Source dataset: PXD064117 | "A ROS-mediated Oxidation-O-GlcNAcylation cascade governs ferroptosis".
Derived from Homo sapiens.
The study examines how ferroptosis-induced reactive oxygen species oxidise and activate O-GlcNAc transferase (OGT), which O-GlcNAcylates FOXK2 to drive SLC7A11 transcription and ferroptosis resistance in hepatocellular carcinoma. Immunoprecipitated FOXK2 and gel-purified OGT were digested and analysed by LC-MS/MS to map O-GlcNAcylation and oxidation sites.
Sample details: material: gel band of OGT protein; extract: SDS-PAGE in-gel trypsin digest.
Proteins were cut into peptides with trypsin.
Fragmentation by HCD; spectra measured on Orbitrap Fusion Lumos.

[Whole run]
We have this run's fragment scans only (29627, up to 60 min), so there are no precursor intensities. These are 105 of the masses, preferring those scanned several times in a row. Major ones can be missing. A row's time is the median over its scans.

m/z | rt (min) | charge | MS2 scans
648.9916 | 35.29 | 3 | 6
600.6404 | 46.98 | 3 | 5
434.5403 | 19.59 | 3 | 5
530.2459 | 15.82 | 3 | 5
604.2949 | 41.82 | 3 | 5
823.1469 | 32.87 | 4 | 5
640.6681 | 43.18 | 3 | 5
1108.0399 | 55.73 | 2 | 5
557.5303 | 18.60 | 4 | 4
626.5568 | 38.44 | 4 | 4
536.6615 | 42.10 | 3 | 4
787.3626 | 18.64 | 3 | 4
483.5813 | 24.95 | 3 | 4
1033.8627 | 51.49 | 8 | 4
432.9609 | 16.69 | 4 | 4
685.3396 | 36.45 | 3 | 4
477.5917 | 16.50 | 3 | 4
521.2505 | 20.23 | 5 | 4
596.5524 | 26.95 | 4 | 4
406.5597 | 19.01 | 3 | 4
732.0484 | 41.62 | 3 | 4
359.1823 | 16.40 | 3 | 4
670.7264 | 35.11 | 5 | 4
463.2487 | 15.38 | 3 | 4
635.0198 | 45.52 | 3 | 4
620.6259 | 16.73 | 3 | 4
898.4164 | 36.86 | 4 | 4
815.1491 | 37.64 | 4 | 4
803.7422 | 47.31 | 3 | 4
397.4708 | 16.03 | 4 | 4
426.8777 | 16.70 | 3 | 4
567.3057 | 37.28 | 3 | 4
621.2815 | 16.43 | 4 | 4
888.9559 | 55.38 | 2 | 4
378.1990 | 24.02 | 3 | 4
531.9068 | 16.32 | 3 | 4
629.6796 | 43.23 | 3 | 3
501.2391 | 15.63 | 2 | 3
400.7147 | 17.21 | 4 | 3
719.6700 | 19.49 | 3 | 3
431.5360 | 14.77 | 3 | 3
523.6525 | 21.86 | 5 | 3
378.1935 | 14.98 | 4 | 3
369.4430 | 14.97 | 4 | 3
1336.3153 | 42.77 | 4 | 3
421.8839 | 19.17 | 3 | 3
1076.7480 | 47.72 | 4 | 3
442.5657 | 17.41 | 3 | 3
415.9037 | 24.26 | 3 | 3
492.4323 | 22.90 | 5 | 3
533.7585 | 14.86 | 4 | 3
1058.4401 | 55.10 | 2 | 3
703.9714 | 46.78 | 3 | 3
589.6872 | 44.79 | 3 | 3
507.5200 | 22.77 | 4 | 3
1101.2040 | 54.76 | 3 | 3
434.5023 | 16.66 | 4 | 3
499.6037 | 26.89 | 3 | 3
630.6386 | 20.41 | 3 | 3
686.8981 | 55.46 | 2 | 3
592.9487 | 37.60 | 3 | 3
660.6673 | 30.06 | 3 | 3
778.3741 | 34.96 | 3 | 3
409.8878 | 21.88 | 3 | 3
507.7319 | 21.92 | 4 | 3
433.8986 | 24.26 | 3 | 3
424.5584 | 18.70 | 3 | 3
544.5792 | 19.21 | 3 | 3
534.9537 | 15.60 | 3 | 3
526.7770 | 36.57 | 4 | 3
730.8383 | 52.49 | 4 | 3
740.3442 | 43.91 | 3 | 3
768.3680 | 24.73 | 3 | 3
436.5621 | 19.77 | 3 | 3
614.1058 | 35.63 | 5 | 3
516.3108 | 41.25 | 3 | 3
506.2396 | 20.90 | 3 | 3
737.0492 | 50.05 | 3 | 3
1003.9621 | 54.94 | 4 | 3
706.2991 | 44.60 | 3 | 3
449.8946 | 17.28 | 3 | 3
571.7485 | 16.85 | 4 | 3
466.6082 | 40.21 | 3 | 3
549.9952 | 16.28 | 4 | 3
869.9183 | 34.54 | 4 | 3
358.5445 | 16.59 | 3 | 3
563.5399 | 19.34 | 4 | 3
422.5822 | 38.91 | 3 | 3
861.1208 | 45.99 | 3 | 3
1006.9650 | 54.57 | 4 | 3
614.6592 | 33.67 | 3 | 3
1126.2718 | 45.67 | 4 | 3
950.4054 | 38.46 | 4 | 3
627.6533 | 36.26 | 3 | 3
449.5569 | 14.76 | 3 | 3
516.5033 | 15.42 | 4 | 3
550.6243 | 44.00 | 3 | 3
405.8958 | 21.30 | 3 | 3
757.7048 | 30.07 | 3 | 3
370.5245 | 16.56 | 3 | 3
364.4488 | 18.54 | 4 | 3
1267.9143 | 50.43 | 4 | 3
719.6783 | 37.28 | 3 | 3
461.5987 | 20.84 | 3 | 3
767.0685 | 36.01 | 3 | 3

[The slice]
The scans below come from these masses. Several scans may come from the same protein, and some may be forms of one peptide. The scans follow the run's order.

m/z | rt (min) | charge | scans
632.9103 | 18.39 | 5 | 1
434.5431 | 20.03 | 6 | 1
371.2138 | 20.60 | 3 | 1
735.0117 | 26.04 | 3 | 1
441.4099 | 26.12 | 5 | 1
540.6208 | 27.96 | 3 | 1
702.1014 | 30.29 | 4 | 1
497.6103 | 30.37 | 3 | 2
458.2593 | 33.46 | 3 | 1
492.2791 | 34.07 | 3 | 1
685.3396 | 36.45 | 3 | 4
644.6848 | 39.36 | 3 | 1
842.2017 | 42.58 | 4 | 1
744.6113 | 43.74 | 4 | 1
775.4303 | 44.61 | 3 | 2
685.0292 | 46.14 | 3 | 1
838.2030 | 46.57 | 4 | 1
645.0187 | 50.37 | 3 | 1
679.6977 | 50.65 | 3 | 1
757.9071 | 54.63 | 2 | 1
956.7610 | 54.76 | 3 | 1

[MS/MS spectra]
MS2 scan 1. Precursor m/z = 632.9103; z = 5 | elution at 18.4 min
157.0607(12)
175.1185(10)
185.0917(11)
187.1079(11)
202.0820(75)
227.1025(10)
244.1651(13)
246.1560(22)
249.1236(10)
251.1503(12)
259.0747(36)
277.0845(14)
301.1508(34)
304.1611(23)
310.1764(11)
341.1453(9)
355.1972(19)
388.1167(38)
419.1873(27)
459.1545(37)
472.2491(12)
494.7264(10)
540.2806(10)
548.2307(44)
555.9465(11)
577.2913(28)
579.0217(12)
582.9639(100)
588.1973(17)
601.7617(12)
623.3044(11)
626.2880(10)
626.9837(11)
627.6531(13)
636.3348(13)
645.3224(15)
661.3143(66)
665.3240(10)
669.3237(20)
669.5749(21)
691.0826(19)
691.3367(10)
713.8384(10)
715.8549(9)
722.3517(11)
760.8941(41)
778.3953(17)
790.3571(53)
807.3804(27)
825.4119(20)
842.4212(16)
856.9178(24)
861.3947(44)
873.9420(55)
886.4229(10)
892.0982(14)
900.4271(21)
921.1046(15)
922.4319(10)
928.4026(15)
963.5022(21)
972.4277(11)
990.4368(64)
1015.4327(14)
Possible sequences:
  SNVVSPTKNEDN(+0.98)GAPENSVEKPHEKPEAR - low
  SNVVSPTKN(+0.98)EDNGAPENSVEKPHEKPEAR - very low
  SNVVSPTKNEDNGAPENSVEKPHEKPEAR picked at isotope +1 - very low
From: La-related protein 4 (LARP4, Q71RC2), if the peptide is right
Ions assigned, taking the likeliest candidate: 175.12 y1, 202.08 b2, 246.16 y2, 301.15 b3, 341.15 internal PEN, 355.20 internal EKP, 472.25 y4, 582.96 y15+++, 760.89 y13++, 825.41 y14++, 873.94 y15++, 892.10 y24+++, 921.10 y25+++, 963.50 y8

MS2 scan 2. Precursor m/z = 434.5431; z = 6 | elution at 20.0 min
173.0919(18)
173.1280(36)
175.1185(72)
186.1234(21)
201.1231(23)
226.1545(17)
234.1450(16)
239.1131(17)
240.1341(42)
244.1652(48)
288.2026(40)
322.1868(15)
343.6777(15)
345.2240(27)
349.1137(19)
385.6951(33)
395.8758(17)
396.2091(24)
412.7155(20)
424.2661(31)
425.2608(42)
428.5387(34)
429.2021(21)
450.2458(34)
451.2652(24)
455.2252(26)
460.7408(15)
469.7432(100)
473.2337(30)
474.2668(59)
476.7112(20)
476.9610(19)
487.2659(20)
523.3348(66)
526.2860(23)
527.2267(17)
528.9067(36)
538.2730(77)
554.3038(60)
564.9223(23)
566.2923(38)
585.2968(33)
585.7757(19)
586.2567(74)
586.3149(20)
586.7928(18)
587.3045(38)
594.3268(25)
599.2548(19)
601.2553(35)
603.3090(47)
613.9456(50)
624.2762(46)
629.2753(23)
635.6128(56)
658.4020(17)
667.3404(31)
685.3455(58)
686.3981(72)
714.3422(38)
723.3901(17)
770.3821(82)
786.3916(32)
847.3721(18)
Possible sequences: unassigned

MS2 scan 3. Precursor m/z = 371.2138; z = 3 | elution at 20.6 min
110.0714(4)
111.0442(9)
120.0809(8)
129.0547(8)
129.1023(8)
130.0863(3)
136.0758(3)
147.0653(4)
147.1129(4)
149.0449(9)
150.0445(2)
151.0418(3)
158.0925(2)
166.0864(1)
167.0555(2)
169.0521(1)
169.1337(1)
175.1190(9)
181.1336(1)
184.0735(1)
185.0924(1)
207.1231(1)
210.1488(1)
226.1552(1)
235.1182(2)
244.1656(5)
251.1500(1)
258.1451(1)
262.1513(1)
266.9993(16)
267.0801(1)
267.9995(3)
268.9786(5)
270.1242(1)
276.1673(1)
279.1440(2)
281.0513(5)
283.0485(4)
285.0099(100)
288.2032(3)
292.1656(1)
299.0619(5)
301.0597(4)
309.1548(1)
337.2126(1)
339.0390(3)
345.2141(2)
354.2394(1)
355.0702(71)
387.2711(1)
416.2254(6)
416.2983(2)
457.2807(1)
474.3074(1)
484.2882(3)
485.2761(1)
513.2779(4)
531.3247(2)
Possible sequences:
  KYPLPPPSGR - high
From: 5'-3' exoribonuclease 2 (XRN2, Q9H0D6)
Ions assigned: 136.08 imm. Y, 158.09 y1-NH3, 175.12 y1, 292.17 b2, 416.23 y4, 484.29 b4-H2O, 485.28 b4-NH3, 513.28 y5

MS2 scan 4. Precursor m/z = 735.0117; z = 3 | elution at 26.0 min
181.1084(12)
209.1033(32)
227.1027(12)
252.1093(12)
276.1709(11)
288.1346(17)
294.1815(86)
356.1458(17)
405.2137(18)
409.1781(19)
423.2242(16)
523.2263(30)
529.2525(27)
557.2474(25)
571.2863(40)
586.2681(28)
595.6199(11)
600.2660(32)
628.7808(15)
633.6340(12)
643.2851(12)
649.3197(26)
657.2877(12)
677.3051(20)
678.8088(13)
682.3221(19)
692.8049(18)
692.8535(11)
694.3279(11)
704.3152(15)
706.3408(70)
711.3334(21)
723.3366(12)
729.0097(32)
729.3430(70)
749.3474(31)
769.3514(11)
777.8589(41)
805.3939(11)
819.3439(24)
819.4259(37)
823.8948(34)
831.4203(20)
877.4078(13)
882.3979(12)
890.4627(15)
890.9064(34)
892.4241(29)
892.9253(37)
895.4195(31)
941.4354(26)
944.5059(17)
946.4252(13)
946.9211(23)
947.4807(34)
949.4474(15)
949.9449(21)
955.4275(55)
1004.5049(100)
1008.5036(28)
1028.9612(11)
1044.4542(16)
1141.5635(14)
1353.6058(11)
Possible sequences:
  ASFNHFDKDHGGALGPEEFK - very high
From: Alpha-actinin-4 (ACTN4, O43707)
Ions assigned: 227.10 internal PE, 252.11 internal NH, 276.17 y2-H2O, 288.13 b3-H2O, 294.18 y2, 356.15 internal PEE, 405.21 y3-H2O, 423.22 y3, 523.23 b9-NH3++, 529.25 a5, 557.25 b5, 571.29 y11++, 600.27 b10++, 628.78 b11++, 649.32 y5, 657.29 b12++, 682.32 y18+++, 692.80 b13++, 692.85 y13++, 704.32 b6, 706.34 y6, 711.33 y19+++, 729.01 precursor-H2O+++, 729.34 precursor-NH3+++, 749.35 b14++, 769.35 b15-NH3++, 777.86 b15++, 819.34 b7, 819.43 y7, 823.89 y15++, 882.40 b17-NH3++, 890.46 y8, 890.91 b17++, 892.42 y16++, 892.93 y16++ M+1, 946.43 b18-H2O++, 946.92 b18-NH3++, 947.48 y9, 949.45 y17++, 949.94 y17++ M+1, 955.43 b18++, 1004.50 y10, 1028.96 b19++, 1044.45 b9-H2O, 1141.56 y11
Probably co-isolated: HAAENPGKYNILGTNTIM(+15.99)DK (3+, m/z 735.03): 209.10 b2, 409.18 y3, 677.31 b7, 805.39 b8, 895.42 y8, 1008.50 y9

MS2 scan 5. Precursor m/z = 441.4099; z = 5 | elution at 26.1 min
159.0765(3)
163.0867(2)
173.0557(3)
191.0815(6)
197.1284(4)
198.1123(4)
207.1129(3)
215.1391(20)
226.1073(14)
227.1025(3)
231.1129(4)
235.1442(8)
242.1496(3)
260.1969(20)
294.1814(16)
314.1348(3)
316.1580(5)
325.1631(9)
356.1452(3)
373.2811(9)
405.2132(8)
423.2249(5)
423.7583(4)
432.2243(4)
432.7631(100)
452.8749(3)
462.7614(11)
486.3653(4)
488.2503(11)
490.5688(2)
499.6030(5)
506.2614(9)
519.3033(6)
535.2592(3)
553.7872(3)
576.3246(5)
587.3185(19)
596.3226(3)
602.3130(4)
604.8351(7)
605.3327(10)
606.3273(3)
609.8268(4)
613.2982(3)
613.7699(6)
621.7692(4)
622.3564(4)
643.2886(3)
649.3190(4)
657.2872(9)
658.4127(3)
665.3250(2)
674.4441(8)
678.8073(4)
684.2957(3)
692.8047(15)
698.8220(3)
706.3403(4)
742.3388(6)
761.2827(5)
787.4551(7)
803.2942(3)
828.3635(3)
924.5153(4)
The same neutral mass as scan 4, in a different charge state and at about the same time. Shared peaks include scan 4's b12++, b13++, y2, y3, y5 and y6.
Possible sequences:
  ASFNHFDKDHGGALGPEEFK - high
From: Alpha-actinin-4 (ACTN4, O43707)
Ions assigned: 159.08 b2, 294.18 y2, 316.16 y5-H2O++, 325.16 y5++, 405.21 y3-H2O, 423.22 y3, 649.32 y5, 657.29 b12++, 684.30 b13-NH3++, 692.80 b13++, 706.34 y6
Probably co-isolated: DGNLHEGDIILK (3+, m/z 441.90): 173.06 b2, 260.20 y2, 373.28 y3, 486.37 y4, 658.41 y6, 787.46 y7, 924.52 y8

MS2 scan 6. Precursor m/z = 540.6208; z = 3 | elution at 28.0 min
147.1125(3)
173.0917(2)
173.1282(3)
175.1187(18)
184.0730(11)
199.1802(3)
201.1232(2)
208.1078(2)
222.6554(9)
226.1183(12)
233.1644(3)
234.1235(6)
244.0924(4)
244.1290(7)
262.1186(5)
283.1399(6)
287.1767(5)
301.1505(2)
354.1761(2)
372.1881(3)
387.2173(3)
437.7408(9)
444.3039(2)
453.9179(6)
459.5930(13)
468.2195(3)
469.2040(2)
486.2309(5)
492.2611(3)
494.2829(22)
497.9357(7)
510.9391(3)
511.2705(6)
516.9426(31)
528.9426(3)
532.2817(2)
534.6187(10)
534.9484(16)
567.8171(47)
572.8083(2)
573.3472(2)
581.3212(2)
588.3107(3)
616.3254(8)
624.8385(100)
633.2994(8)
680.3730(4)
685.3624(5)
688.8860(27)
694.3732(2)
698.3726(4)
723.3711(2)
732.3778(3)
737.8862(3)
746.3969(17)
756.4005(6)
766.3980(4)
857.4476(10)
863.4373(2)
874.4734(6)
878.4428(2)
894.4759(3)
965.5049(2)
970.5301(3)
Possible sequences:
  TGVSITTLTRNDWR - low
From: Probable ATP-dependent RNA helicase DDX43 (DDX43, Q9NXZ2), if the peptide is right
Ions assigned: 175.12 y1, 534.62 precursor-H2O+++, 534.95 precursor-NH3+++, 572.81 b11++, 723.37 b13++, 874.47 b9

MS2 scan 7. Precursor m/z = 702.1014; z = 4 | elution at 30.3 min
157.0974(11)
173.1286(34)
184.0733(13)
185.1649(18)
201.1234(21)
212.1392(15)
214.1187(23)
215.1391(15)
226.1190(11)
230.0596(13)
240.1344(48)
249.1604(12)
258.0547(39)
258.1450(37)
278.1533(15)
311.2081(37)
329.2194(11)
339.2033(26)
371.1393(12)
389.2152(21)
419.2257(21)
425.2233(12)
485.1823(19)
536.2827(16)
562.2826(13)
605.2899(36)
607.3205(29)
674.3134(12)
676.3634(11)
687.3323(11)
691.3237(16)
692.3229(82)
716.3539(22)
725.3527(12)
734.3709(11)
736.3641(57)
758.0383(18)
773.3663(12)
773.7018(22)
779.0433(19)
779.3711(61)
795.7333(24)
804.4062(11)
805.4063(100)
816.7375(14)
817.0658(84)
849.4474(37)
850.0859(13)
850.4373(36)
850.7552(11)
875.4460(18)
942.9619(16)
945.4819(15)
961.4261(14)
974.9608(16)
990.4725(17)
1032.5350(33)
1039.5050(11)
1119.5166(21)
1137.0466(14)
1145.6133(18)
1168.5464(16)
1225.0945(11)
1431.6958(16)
Possible sequences:
  VGTVIGSN(+0.98)KLEQM(+15.99)PSKEDAIEHFMK - moderate
  VGTVIGSNKLEQ(+0.98)M(+15.99)PSKEDAIEHFMK - very low
The doubt is over which residue is modified.
From: Poly [ADP-ribose] polymerase 1 (PARP1, P09874)
Ions assigned, taking the likeliest candidate: 157.10 b2, 240.13 b3-H2O, 258.15 b3, 278.15 y2, 339.20 b4-H2O, 425.22 y3, 562.28 y4, 691.32 y5, 716.35 y12++, 779.37 y20+++, 804.41 y6, 817.07 y21+++, 850.09 y22+++, 875.45 y7, 942.96 y16-CH4SO++, 974.96 y16++, 990.47 y8, 1119.52 y9, 1168.55 y20++, 1225.09 y21++, 1431.70 y12

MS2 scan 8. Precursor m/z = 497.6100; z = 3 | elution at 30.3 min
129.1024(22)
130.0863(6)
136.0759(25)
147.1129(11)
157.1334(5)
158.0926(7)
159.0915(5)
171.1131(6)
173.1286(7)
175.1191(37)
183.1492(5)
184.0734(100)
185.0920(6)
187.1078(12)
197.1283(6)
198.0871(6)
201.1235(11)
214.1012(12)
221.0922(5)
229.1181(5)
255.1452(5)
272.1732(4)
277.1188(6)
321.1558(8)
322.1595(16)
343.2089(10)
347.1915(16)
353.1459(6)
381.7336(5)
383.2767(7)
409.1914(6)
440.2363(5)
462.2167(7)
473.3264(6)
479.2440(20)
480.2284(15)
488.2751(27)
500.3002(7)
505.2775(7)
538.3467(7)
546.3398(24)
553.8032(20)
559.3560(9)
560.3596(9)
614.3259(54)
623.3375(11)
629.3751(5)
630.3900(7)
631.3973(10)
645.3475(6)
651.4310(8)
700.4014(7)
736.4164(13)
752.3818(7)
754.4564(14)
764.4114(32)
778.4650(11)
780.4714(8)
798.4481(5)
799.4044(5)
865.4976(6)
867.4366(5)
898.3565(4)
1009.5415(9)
Possible sequences:
  RLLYM(+15.99)AIDGVAPR - very high
From: 5'-3' exoribonuclease 2 (XRN2, Q9H0D6)
Ions assigned: 136.08 imm. Y, 158.09 y1-NH3, 175.12 y1, 255.15 y2-NH3, 272.17 y2, 343.21 y3, 347.19 b5++, 383.28 b3, 546.34 b4, 614.33 y6, 629.38 b5-CH4SO, 736.42 a6, 764.41 b6, 798.45 y8

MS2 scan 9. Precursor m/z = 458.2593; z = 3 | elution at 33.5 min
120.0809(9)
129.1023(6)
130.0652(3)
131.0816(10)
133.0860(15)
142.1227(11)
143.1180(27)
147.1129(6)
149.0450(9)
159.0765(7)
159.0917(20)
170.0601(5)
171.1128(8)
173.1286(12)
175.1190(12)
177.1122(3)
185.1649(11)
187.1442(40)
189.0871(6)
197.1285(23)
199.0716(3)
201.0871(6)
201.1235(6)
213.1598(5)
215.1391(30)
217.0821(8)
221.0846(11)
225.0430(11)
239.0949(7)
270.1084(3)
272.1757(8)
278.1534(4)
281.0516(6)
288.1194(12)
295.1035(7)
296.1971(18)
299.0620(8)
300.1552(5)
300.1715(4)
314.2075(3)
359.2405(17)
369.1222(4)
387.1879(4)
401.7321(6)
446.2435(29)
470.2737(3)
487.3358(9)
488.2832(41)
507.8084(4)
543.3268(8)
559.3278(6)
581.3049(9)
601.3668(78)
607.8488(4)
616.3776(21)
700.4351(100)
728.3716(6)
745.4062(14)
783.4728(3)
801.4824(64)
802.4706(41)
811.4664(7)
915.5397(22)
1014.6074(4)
Possible sequences:
  ASEAVLWEALRK - very high
From: Melanoma-associated antigen D1 (MAGED1, Q9Y5V3) (or a close relative)
Ions assigned: 129.10 y1-H2O, 131.08 a2, 147.11 y1, 159.08 b2, 159.09 imm. W, 270.11 b3-H2O, 288.12 b3, 401.73 y6++, 487.34 y4, 507.81 y8++, 543.33 y9++, 607.85 y10++, 616.38 y5, 915.54 y7, 1014.61 y8

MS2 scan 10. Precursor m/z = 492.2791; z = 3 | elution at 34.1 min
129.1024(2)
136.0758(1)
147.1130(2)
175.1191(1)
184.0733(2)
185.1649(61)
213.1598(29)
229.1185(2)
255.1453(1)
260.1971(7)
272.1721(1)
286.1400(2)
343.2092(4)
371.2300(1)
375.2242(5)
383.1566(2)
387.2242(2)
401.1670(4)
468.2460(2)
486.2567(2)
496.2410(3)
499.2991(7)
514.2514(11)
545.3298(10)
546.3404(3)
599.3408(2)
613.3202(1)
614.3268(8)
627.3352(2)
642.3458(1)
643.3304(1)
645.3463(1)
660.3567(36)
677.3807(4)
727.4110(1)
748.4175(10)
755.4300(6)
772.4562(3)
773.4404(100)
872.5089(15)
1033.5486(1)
Relative to scan 8, this peptide measures about 15.99 Da lighter. Shared peaks include scan 8's b4, y1, y2, y3 and y6. Moved by the same mass: that scan's b6 to 748.42.
Possible sequences:
  RLLYMAIDGVAPR - very high
From: 5'-3' exoribonuclease 2 (XRN2, Q9H0D6)
Ions assigned: 136.08 imm. Y, 175.12 y1, 255.15 y2-NH3, 272.17 y2, 286.14 internal IDG, 343.21 y3, 499.30 y5, 546.34 b4, 614.33 y6, 642.35 b12-NH3++, 660.36 b5-NH3, 677.38 b5, 727.41 y7, 748.42 b6, 1033.55 b9

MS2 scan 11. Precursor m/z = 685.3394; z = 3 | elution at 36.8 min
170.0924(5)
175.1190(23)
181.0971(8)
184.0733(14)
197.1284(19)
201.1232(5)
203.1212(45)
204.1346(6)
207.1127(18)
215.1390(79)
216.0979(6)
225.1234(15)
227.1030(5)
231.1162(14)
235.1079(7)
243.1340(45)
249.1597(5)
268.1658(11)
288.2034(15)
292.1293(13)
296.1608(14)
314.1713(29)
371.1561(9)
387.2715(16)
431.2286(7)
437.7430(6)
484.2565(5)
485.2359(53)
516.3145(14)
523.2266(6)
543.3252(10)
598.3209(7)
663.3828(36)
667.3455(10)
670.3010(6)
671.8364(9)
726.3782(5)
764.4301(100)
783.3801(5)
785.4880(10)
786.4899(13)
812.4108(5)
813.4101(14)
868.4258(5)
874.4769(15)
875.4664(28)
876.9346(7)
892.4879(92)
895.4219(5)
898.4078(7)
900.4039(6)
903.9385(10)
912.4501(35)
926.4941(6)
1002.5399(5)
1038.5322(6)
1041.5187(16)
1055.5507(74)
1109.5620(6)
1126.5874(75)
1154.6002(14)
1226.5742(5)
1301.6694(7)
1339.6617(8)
Possible sequences:
  NGEKWMDRYEIDSLIGK - low
From: Dual specificity tyrosine-phosphorylation-regulated kinase 1A (DYRK1A, Q13627), if the peptide is right
Ions assigned: 204.13 y2, 437.74 y8++, 813.41 y13++, 874.48 y8

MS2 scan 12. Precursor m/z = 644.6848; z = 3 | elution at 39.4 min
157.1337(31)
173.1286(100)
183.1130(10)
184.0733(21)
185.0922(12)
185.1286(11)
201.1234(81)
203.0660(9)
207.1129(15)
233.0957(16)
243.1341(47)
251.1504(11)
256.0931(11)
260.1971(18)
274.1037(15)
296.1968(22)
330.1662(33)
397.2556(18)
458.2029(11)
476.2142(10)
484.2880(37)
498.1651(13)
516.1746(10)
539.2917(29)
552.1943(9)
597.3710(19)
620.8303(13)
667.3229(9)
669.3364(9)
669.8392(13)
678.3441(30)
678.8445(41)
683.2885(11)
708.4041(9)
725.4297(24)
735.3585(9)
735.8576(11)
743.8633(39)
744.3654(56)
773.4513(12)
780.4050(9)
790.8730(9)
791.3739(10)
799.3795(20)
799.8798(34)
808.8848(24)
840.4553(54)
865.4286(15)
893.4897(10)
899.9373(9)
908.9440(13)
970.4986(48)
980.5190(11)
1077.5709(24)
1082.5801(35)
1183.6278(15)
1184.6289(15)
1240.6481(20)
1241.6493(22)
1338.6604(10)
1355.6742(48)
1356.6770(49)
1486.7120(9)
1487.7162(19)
Possible sequences: no reliable match

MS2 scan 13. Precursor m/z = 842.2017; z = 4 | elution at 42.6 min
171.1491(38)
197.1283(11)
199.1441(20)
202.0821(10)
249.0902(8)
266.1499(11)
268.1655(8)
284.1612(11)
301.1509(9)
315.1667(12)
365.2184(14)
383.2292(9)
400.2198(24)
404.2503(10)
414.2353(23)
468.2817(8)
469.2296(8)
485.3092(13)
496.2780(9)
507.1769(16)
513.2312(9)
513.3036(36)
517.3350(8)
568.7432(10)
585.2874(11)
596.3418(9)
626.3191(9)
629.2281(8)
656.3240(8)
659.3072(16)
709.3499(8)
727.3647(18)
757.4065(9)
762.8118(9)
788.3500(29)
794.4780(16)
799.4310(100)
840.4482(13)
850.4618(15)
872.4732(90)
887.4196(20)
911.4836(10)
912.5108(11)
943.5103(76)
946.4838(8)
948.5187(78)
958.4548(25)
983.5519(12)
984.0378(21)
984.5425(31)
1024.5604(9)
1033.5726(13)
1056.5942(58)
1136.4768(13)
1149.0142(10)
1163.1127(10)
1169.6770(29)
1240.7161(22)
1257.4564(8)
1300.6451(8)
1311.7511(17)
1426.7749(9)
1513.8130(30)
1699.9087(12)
Possible sequences:
  VVSNLPAITM(+15.99)EEVAPVSVSDAALLAPEEIKEK - very high
From: U3 small nucleolar ribonucleoprotein protein MPP10 (MPHOSPH10, O00566)
Ions assigned: 171.15 a2, 197.13 internal PV, 199.14 b2, 202.08 internal SN, 249.09 internal TM(+15.99), 266.15 internal PVS-H2O, 268.17 b3-H2O, 284.16 internal PVS, 301.15 internal VSN, 315.17 internal SNL, 383.23 internal PAIT, 400.22 b4, 404.25 y3, 414.24 internal VSNL, 469.23 internal PEEI, 485.31 a5, 496.28 b5-NH3, 507.18 internal TM(+15.99)EE, 513.30 b5, 517.34 y4, 585.29 internal PVSVSD, 659.31 internal PAITM(+15.99)E, 757.41 y14++, 794.48 b8, 850.46 y16++, 872.47 y7, 943.51 y8, 948.52 y18++, 984.04 y19++, 984.54 y19++ M+1, 1033.57 y20++, 1056.59 y9, 1169.68 y10, 1240.72 y11, 1300.65 b12, 1311.75 y12, 1426.77 y13, 1513.81 y14, 1699.91 y16

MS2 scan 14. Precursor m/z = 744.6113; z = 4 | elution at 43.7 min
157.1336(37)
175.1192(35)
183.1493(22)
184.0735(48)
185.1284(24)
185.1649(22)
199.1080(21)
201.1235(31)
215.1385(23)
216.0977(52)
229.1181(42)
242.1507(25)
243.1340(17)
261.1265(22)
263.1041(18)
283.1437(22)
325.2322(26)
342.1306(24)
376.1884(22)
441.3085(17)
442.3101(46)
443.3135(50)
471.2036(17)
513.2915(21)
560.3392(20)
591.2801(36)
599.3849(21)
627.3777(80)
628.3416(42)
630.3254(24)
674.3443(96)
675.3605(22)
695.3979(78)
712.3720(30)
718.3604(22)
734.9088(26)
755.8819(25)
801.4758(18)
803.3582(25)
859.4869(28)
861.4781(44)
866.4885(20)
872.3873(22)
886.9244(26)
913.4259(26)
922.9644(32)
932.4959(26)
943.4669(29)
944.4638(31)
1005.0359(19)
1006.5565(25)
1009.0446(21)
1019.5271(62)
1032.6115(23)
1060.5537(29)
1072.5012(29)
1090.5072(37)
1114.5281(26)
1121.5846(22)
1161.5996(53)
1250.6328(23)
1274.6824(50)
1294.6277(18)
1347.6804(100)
Possible sequences:
  KLM(+15.99)SDPDSSIIDFYPEDFAIDLN(+0.98)GKK - high
From: 5'-3' exoribonuclease 2 (XRN2, Q9H0D6)
Ions assigned: 342.13 internal PED, 376.19 internal IDF, 560.34 y5, 591.28 b5, 674.34 y12++, 675.36 y6, 755.88 y13++, 803.36 b7, 859.49 y8, 872.39 b8-H2O, 886.92 y15++, 913.43 b9-CH4SO, 943.47 y16++, 1006.56 y9, 1072.50 b10-H2O, 1090.51 b10, 1121.58 y10, 1250.63 y11, 1347.68 y12

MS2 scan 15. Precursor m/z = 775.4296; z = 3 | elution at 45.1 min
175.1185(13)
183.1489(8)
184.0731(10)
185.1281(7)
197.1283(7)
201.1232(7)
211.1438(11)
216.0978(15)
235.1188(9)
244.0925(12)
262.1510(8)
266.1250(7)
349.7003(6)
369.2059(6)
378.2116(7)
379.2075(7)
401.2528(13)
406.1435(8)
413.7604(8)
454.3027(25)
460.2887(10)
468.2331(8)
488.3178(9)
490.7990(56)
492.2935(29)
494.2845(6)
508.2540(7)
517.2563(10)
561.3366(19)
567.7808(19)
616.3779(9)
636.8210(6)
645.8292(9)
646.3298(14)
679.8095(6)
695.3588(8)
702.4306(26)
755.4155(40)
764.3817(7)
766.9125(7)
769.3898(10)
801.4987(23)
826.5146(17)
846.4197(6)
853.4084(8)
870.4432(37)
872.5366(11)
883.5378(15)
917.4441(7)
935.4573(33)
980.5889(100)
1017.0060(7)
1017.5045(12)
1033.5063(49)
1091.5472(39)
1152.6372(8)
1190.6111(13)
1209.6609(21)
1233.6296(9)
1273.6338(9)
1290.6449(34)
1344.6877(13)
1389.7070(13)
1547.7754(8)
Possible sequences:
  HQLLPLVADGAGGDPGPLQLLSR - very high
From: E3 ubiquitin-protein ligase MIB2 (MIB2, Q96AX9)
Ions assigned: 175.12 y1, 244.09 internal ADG, 262.15 y2, 266.13 b2, 379.21 b3, 401.25 b7++, 413.76 y7++, 488.32 y4, 490.80 y9++, 492.29 b4, 494.28 b9++, 616.38 y5, 702.43 b6, 801.50 b7, 826.51 y7, 872.54 b8, 883.54 y8, 980.59 y9, 1152.64 y11, 1209.66 y12, 1344.69 b14

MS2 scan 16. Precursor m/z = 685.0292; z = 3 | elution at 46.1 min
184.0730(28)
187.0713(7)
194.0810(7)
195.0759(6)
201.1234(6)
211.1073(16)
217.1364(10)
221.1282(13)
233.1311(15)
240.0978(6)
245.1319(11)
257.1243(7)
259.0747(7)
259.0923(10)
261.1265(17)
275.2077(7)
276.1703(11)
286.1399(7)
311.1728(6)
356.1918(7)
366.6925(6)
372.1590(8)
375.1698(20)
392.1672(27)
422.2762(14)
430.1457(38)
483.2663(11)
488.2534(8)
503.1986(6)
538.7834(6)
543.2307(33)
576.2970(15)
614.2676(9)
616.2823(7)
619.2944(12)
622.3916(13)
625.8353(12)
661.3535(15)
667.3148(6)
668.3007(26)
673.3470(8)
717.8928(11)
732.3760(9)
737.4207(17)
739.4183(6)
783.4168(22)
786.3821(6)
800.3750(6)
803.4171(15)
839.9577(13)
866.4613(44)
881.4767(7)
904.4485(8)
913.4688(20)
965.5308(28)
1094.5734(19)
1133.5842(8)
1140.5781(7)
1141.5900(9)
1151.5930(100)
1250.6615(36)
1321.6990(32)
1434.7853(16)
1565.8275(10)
Possible sequences:
  VQM(+15.99)IMLAVGEVEDSIFKK - very high
From: 5'-3' exoribonuclease 2 (XRN2, Q9H0D6)
Ions assigned: 187.07 internal GE, 201.12 internal SI, 211.11 b2-NH3, 217.14 internal IM-CO, 233.13 internal M(+15.99)I-CO, 245.13 internal IM, 261.13 internal M(+15.99)I, 275.21 y2, 276.17 internal FK, 286.14 internal VGE, 311.17 b3-CH4SO, 375.17 b3, 392.17 internal M(+15.99)IM, 422.28 y3, 483.27 y8++, 488.25 b4, 538.78 y9-H2O++, 576.30 y10++, 619.29 b5, 622.39 y5, 625.84 y11++, 661.35 y12++, 717.89 y13++, 732.38 b6, 737.42 y6, 739.42 b7-CH4SO, 783.42 y14++, 786.38 b7-NH3, 803.42 b7, 839.96 y15++, 866.46 y7, 881.48 y16-CH4SO++, 913.47 y16++, 965.53 y8, 1094.57 y9, 1133.58 y10-H2O, 1151.59 y10, 1250.66 y11, 1321.70 y12, 1434.79 y13, 1565.83 y14

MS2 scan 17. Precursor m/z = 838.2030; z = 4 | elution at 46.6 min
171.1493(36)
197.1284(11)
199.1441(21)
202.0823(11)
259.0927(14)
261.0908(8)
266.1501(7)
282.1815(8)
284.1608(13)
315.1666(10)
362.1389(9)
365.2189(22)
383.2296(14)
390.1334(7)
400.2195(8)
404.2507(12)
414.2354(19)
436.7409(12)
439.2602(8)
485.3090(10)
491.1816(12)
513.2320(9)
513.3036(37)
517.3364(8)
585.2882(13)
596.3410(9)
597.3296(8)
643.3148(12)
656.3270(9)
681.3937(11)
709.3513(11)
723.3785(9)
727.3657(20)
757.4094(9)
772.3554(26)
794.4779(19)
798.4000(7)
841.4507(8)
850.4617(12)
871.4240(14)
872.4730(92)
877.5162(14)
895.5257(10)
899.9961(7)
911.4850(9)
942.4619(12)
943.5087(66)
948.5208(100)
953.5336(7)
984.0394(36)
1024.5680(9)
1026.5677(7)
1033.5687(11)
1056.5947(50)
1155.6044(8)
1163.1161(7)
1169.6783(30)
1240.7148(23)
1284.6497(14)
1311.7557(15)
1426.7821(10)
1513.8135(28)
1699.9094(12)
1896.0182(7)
Compared with scan 13, the neutral mass is about 15.99 Da lighter. The peaks in common include scan 13's y13, y14, y14++, y16, y16++, y18++, y19++ and y20++. Moved by the same mass: that scan's b12 to 1284.65.
Possible sequences:
  VVSNLPAITMEEVAPVSVSDAALLAPEEIKEK - very high
From: U3 small nucleolar ribonucleoprotein protein MPP10 (MPHOSPH10, O00566)
Ions assigned: 171.15 a2, 197.13 internal PV, 199.14 b2, 202.08 internal SN, 259.09 internal EE, 261.09 internal ME, 266.15 internal PVS-H2O, 282.18 internal LPA, 284.16 internal PVS, 315.17 internal SNL, 362.14 internal TME, 383.23 internal PAIT, 390.13 internal MEE, 400.22 b4, 404.25 y3, 414.24 internal VSNL, 436.74 y7++, 485.31 a5, 491.18 internal TMEE, 513.30 b5, 517.34 y4, 585.29 internal PVSVSD, 643.31 internal PAITME, 681.39 b7, 757.41 y14++, 794.48 b8, 841.45 y16-H2O++, 850.46 y16++, 872.47 y7, 877.52 b9-H2O, 895.53 b9, 900.00 y17++, 943.51 y8, 948.52 y18++, 984.04 y19++, 1024.57 y20-H2O++, 1026.57 b10, 1033.57 y20++, 1056.59 y9, 1155.60 b11, 1169.68 y10, 1240.71 y11, 1284.65 b12, 1311.76 y12, 1426.78 y13, 1513.81 y14, 1699.91 y16, 1896.02 y18

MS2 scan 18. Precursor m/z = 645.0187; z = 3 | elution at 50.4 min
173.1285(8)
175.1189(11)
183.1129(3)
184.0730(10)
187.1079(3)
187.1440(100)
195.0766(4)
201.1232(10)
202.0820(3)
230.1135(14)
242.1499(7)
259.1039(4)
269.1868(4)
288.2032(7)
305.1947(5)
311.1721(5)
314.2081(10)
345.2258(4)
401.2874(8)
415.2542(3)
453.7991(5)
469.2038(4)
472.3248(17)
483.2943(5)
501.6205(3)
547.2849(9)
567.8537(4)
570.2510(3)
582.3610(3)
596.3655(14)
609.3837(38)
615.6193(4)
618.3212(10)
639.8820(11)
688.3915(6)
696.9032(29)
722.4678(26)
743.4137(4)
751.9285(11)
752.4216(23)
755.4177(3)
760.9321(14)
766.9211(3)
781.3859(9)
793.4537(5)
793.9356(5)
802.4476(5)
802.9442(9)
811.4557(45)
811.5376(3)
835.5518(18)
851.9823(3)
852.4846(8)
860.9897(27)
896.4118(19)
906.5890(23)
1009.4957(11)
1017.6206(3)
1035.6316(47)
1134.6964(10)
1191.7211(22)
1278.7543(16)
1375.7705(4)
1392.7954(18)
Possible sequences:
  LQAAVVQTLIDYASDIGR - very high
From: Rho GTPase-activating protein 11A (ARHGAP11A, Q6P4F7)
Ions assigned: 175.12 y1, 242.15 b2, 345.23 y3, 483.29 b5, 547.28 y5, 582.36 b6, 618.32 y6, 781.39 y7, 793.45 b8-H2O, 896.41 y8, 1009.50 y9
Probably co-isolated: TLVTQNSGVEALIHAILR (3+, m/z 645.71): 288.20 y2, 314.21 b3, 401.29 y3, 415.25 b4, 472.32 y4, 609.38 y5, 722.47 y6, 835.55 y7, 906.59 y8, 1035.63 y9, 1134.70 y10, 1191.72 y11, 1278.75 y12, 1392.80 y13

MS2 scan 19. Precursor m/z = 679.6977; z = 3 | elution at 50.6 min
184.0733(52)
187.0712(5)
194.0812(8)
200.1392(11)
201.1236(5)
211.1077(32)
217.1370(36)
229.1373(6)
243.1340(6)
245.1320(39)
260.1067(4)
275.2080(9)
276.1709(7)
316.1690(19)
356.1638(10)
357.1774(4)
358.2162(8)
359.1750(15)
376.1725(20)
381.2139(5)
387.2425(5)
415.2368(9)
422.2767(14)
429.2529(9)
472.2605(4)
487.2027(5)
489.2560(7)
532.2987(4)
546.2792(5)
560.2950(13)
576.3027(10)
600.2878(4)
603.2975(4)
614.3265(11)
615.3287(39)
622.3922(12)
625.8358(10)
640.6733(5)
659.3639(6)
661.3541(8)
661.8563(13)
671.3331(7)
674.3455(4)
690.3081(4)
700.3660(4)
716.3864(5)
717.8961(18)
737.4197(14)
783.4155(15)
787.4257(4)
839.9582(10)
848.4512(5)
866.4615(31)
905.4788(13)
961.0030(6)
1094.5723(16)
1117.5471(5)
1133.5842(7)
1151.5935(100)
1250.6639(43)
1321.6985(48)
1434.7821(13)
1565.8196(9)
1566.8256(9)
Relative to scan 16, the neutral mass is about 15.99 Da lighter. Shared peaks include that scan's y11++, y12, y12++, y13, y13++, y14, y14++ and y15++. Moved by the same mass: that scan's b3 to 359.18, b4 to 472.26, b5 to 603.30, b6 to 716.39, b7 to 787.43.
Possible sequences:
  VQMIMLAVGEVEDSIFKK - very high
From: 5'-3' exoribonuclease 2 (XRN2, Q9H0D6)
Ions assigned: 187.07 internal GE, 200.14 a2, 201.12 internal SI, 211.11 b2-NH3, 217.14 internal MI-CO, 245.13 internal MI, 260.11 internal QM, 275.21 y2, 276.17 internal FK, 316.17 internal MLA, 357.18 internal AVGE, 358.22 internal IML, 359.18 b3, 376.17 internal MIM, 415.24 internal MLAV, 422.28 y3, 429.25 internal IMLA, 472.26 b4, 489.26 internal MIML, 576.30 y10++, 603.30 b5, 622.39 y5, 625.84 y11++, 661.35 y12++, 661.86 y12++ M+1, 716.39 b6, 717.90 y13++, 737.42 y6, 783.42 y14++, 787.43 b7, 839.96 y15++, 848.45 y7-H2O, 866.46 y7, 905.48 y16++, 961.00 y17-NH3++, 1094.57 y9, 1133.58 y10-H2O, 1151.59 y10, 1250.66 y11, 1321.70 y12, 1434.78 y13, 1565.82 y14, 1566.83 y14 M+1

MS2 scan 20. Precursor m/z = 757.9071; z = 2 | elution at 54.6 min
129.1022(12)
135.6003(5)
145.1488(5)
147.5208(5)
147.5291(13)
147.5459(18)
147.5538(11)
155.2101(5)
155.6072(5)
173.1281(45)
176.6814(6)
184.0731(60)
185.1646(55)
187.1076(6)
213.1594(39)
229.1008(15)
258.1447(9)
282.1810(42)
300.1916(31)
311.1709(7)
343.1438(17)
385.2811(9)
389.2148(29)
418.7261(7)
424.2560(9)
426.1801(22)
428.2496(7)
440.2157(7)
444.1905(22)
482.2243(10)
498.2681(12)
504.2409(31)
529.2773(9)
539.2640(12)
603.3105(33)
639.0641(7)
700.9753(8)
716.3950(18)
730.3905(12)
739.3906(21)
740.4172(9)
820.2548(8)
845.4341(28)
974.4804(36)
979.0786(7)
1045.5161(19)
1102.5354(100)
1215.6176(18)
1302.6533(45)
Possible sequences:
  LVSIGAEEIVDGNAK - very high
From: Alpha-actinin-4 (ACTN4, O43707)
Ions assigned: 129.10 y1-H2O, 185.16 a2, 187.11 internal VS, 213.16 b2, 258.14 internal SIG, 282.18 b3-H2O, 300.19 b3, 389.21 y4, 504.24 y5, 603.31 y6, 716.40 y7, 845.43 y8, 974.48 y9, 1045.52 y10, 1102.54 y11, 1215.62 y12, 1302.65 y13

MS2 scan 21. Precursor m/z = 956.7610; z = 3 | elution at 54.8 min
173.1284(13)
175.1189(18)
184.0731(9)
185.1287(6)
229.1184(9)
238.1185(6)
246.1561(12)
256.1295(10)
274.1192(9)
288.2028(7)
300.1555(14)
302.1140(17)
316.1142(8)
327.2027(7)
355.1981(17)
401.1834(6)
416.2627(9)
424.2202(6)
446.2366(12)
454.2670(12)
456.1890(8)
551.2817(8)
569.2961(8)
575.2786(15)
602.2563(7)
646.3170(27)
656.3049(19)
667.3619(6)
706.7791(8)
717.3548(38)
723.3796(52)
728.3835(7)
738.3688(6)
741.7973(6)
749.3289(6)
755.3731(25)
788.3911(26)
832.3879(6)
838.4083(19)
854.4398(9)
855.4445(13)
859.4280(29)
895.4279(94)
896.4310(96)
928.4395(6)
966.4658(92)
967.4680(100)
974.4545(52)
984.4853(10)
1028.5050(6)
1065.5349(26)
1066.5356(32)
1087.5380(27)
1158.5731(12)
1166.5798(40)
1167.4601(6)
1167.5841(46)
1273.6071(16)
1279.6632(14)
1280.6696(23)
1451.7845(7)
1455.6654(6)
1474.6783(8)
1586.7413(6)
Possible sequences:
  DWTAQFM(+15.99)EAADEALDALDAAAAEAEAR - very high
From: Melanoma-associated antigen D1 (MAGED1, Q9Y5V3)
Ions assigned: 175.12 y1, 246.16 y2, 274.12 a2, 300.16 internal ALD, 302.11 b2, 316.11 internal ADE, 446.24 y4, 456.19 b4-H2O, 575.28 y5, 602.26 b5, 646.32 y6, 717.35 y7, 749.33 b6, 788.39 y8, 859.43 y9, 974.45 y10, 1087.54 y11, 1158.57 y12, 1273.61 y13

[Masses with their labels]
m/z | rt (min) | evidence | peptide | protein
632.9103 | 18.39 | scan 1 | SNVVSPTKNEDN(+0.98)GAPENSVEKPHEKPEAR (uncertain) | LARP4, if the peptide is right
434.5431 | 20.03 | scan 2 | unknown | -
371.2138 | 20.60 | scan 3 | KYPLPPPSGR | XRN2
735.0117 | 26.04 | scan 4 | ASFNHFDKDHGGALGPEEFK | ACTN4
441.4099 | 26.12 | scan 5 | ASFNHFDKDHGGALGPEEFK | ACTN4
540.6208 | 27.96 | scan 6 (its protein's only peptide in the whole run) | TGVSITTLTRNDWR (only a guess) | DDX43, if the peptide is right (rests on one peptide)
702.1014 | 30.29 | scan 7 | VGTVIGSN(+0.98)KLEQM(+15.99)PSKEDAIEHFMK (site uncertain) | PARP1
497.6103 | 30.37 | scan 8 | RLLYM(+15.99)AIDGVAPR | XRN2
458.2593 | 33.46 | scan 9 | ASEAVLWEALRK | MAGED1 (or a close relative)
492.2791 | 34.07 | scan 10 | RLLYMAIDGVAPR | XRN2
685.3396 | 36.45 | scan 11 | NGEKWMDRYEIDSLIGK (uncertain) | DYRK1A, if the peptide is right
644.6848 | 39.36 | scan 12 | unknown | -
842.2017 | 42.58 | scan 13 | VVSNLPAITM(+15.99)EEVAPVSVSDAALLAPEEIKEK | MPHOSPH10
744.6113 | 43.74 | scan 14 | KLM(+15.99)SDPDSSIIDFYPEDFAIDLN(+0.98)GKK | XRN2
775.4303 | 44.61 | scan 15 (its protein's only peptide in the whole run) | HQLLPLVADGAGGDPGPLQLLSR | MIB2 (rests on one peptide)
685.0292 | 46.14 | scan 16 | VQM(+15.99)IMLAVGEVEDSIFKK | XRN2
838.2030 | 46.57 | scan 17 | VVSNLPAITMEEVAPVSVSDAALLAPEEIKEK | MPHOSPH10
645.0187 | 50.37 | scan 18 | LQAAVVQTLIDYASDIGR | ARHGAP11A
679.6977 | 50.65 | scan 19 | VQMIMLAVGEVEDSIFKK | XRN2
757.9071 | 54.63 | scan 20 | LVSIGAEEIVDGNAK | ACTN4
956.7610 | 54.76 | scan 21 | DWTAQFM(+15.99)EAADEALDALDAAAAEAEAR | MAGED1

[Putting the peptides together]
- Scans 3, 8, 10, 14, 16 and 19: 4 peptides of 5'-3' exoribonuclease 2 (XRN2, Q9H0D6). These scans cover residues 96-108, 389-406, 616-641 and 937-946 of its 950 residues.
- Scans 4, 5 and 20: 2 peptides of Alpha-actinin-4 (ACTN4, O43707). These scans cover residues 126-140 and 772-791 of its 911 residues.
- Scans 9 and 21: 2 peptides of Melanoma-associated antigen D1 (MAGED1, Q9Y5V3). These scans cover residues 577-588 and 661-687 of its 778 residues. 1 of the peptides could also come from a close relative.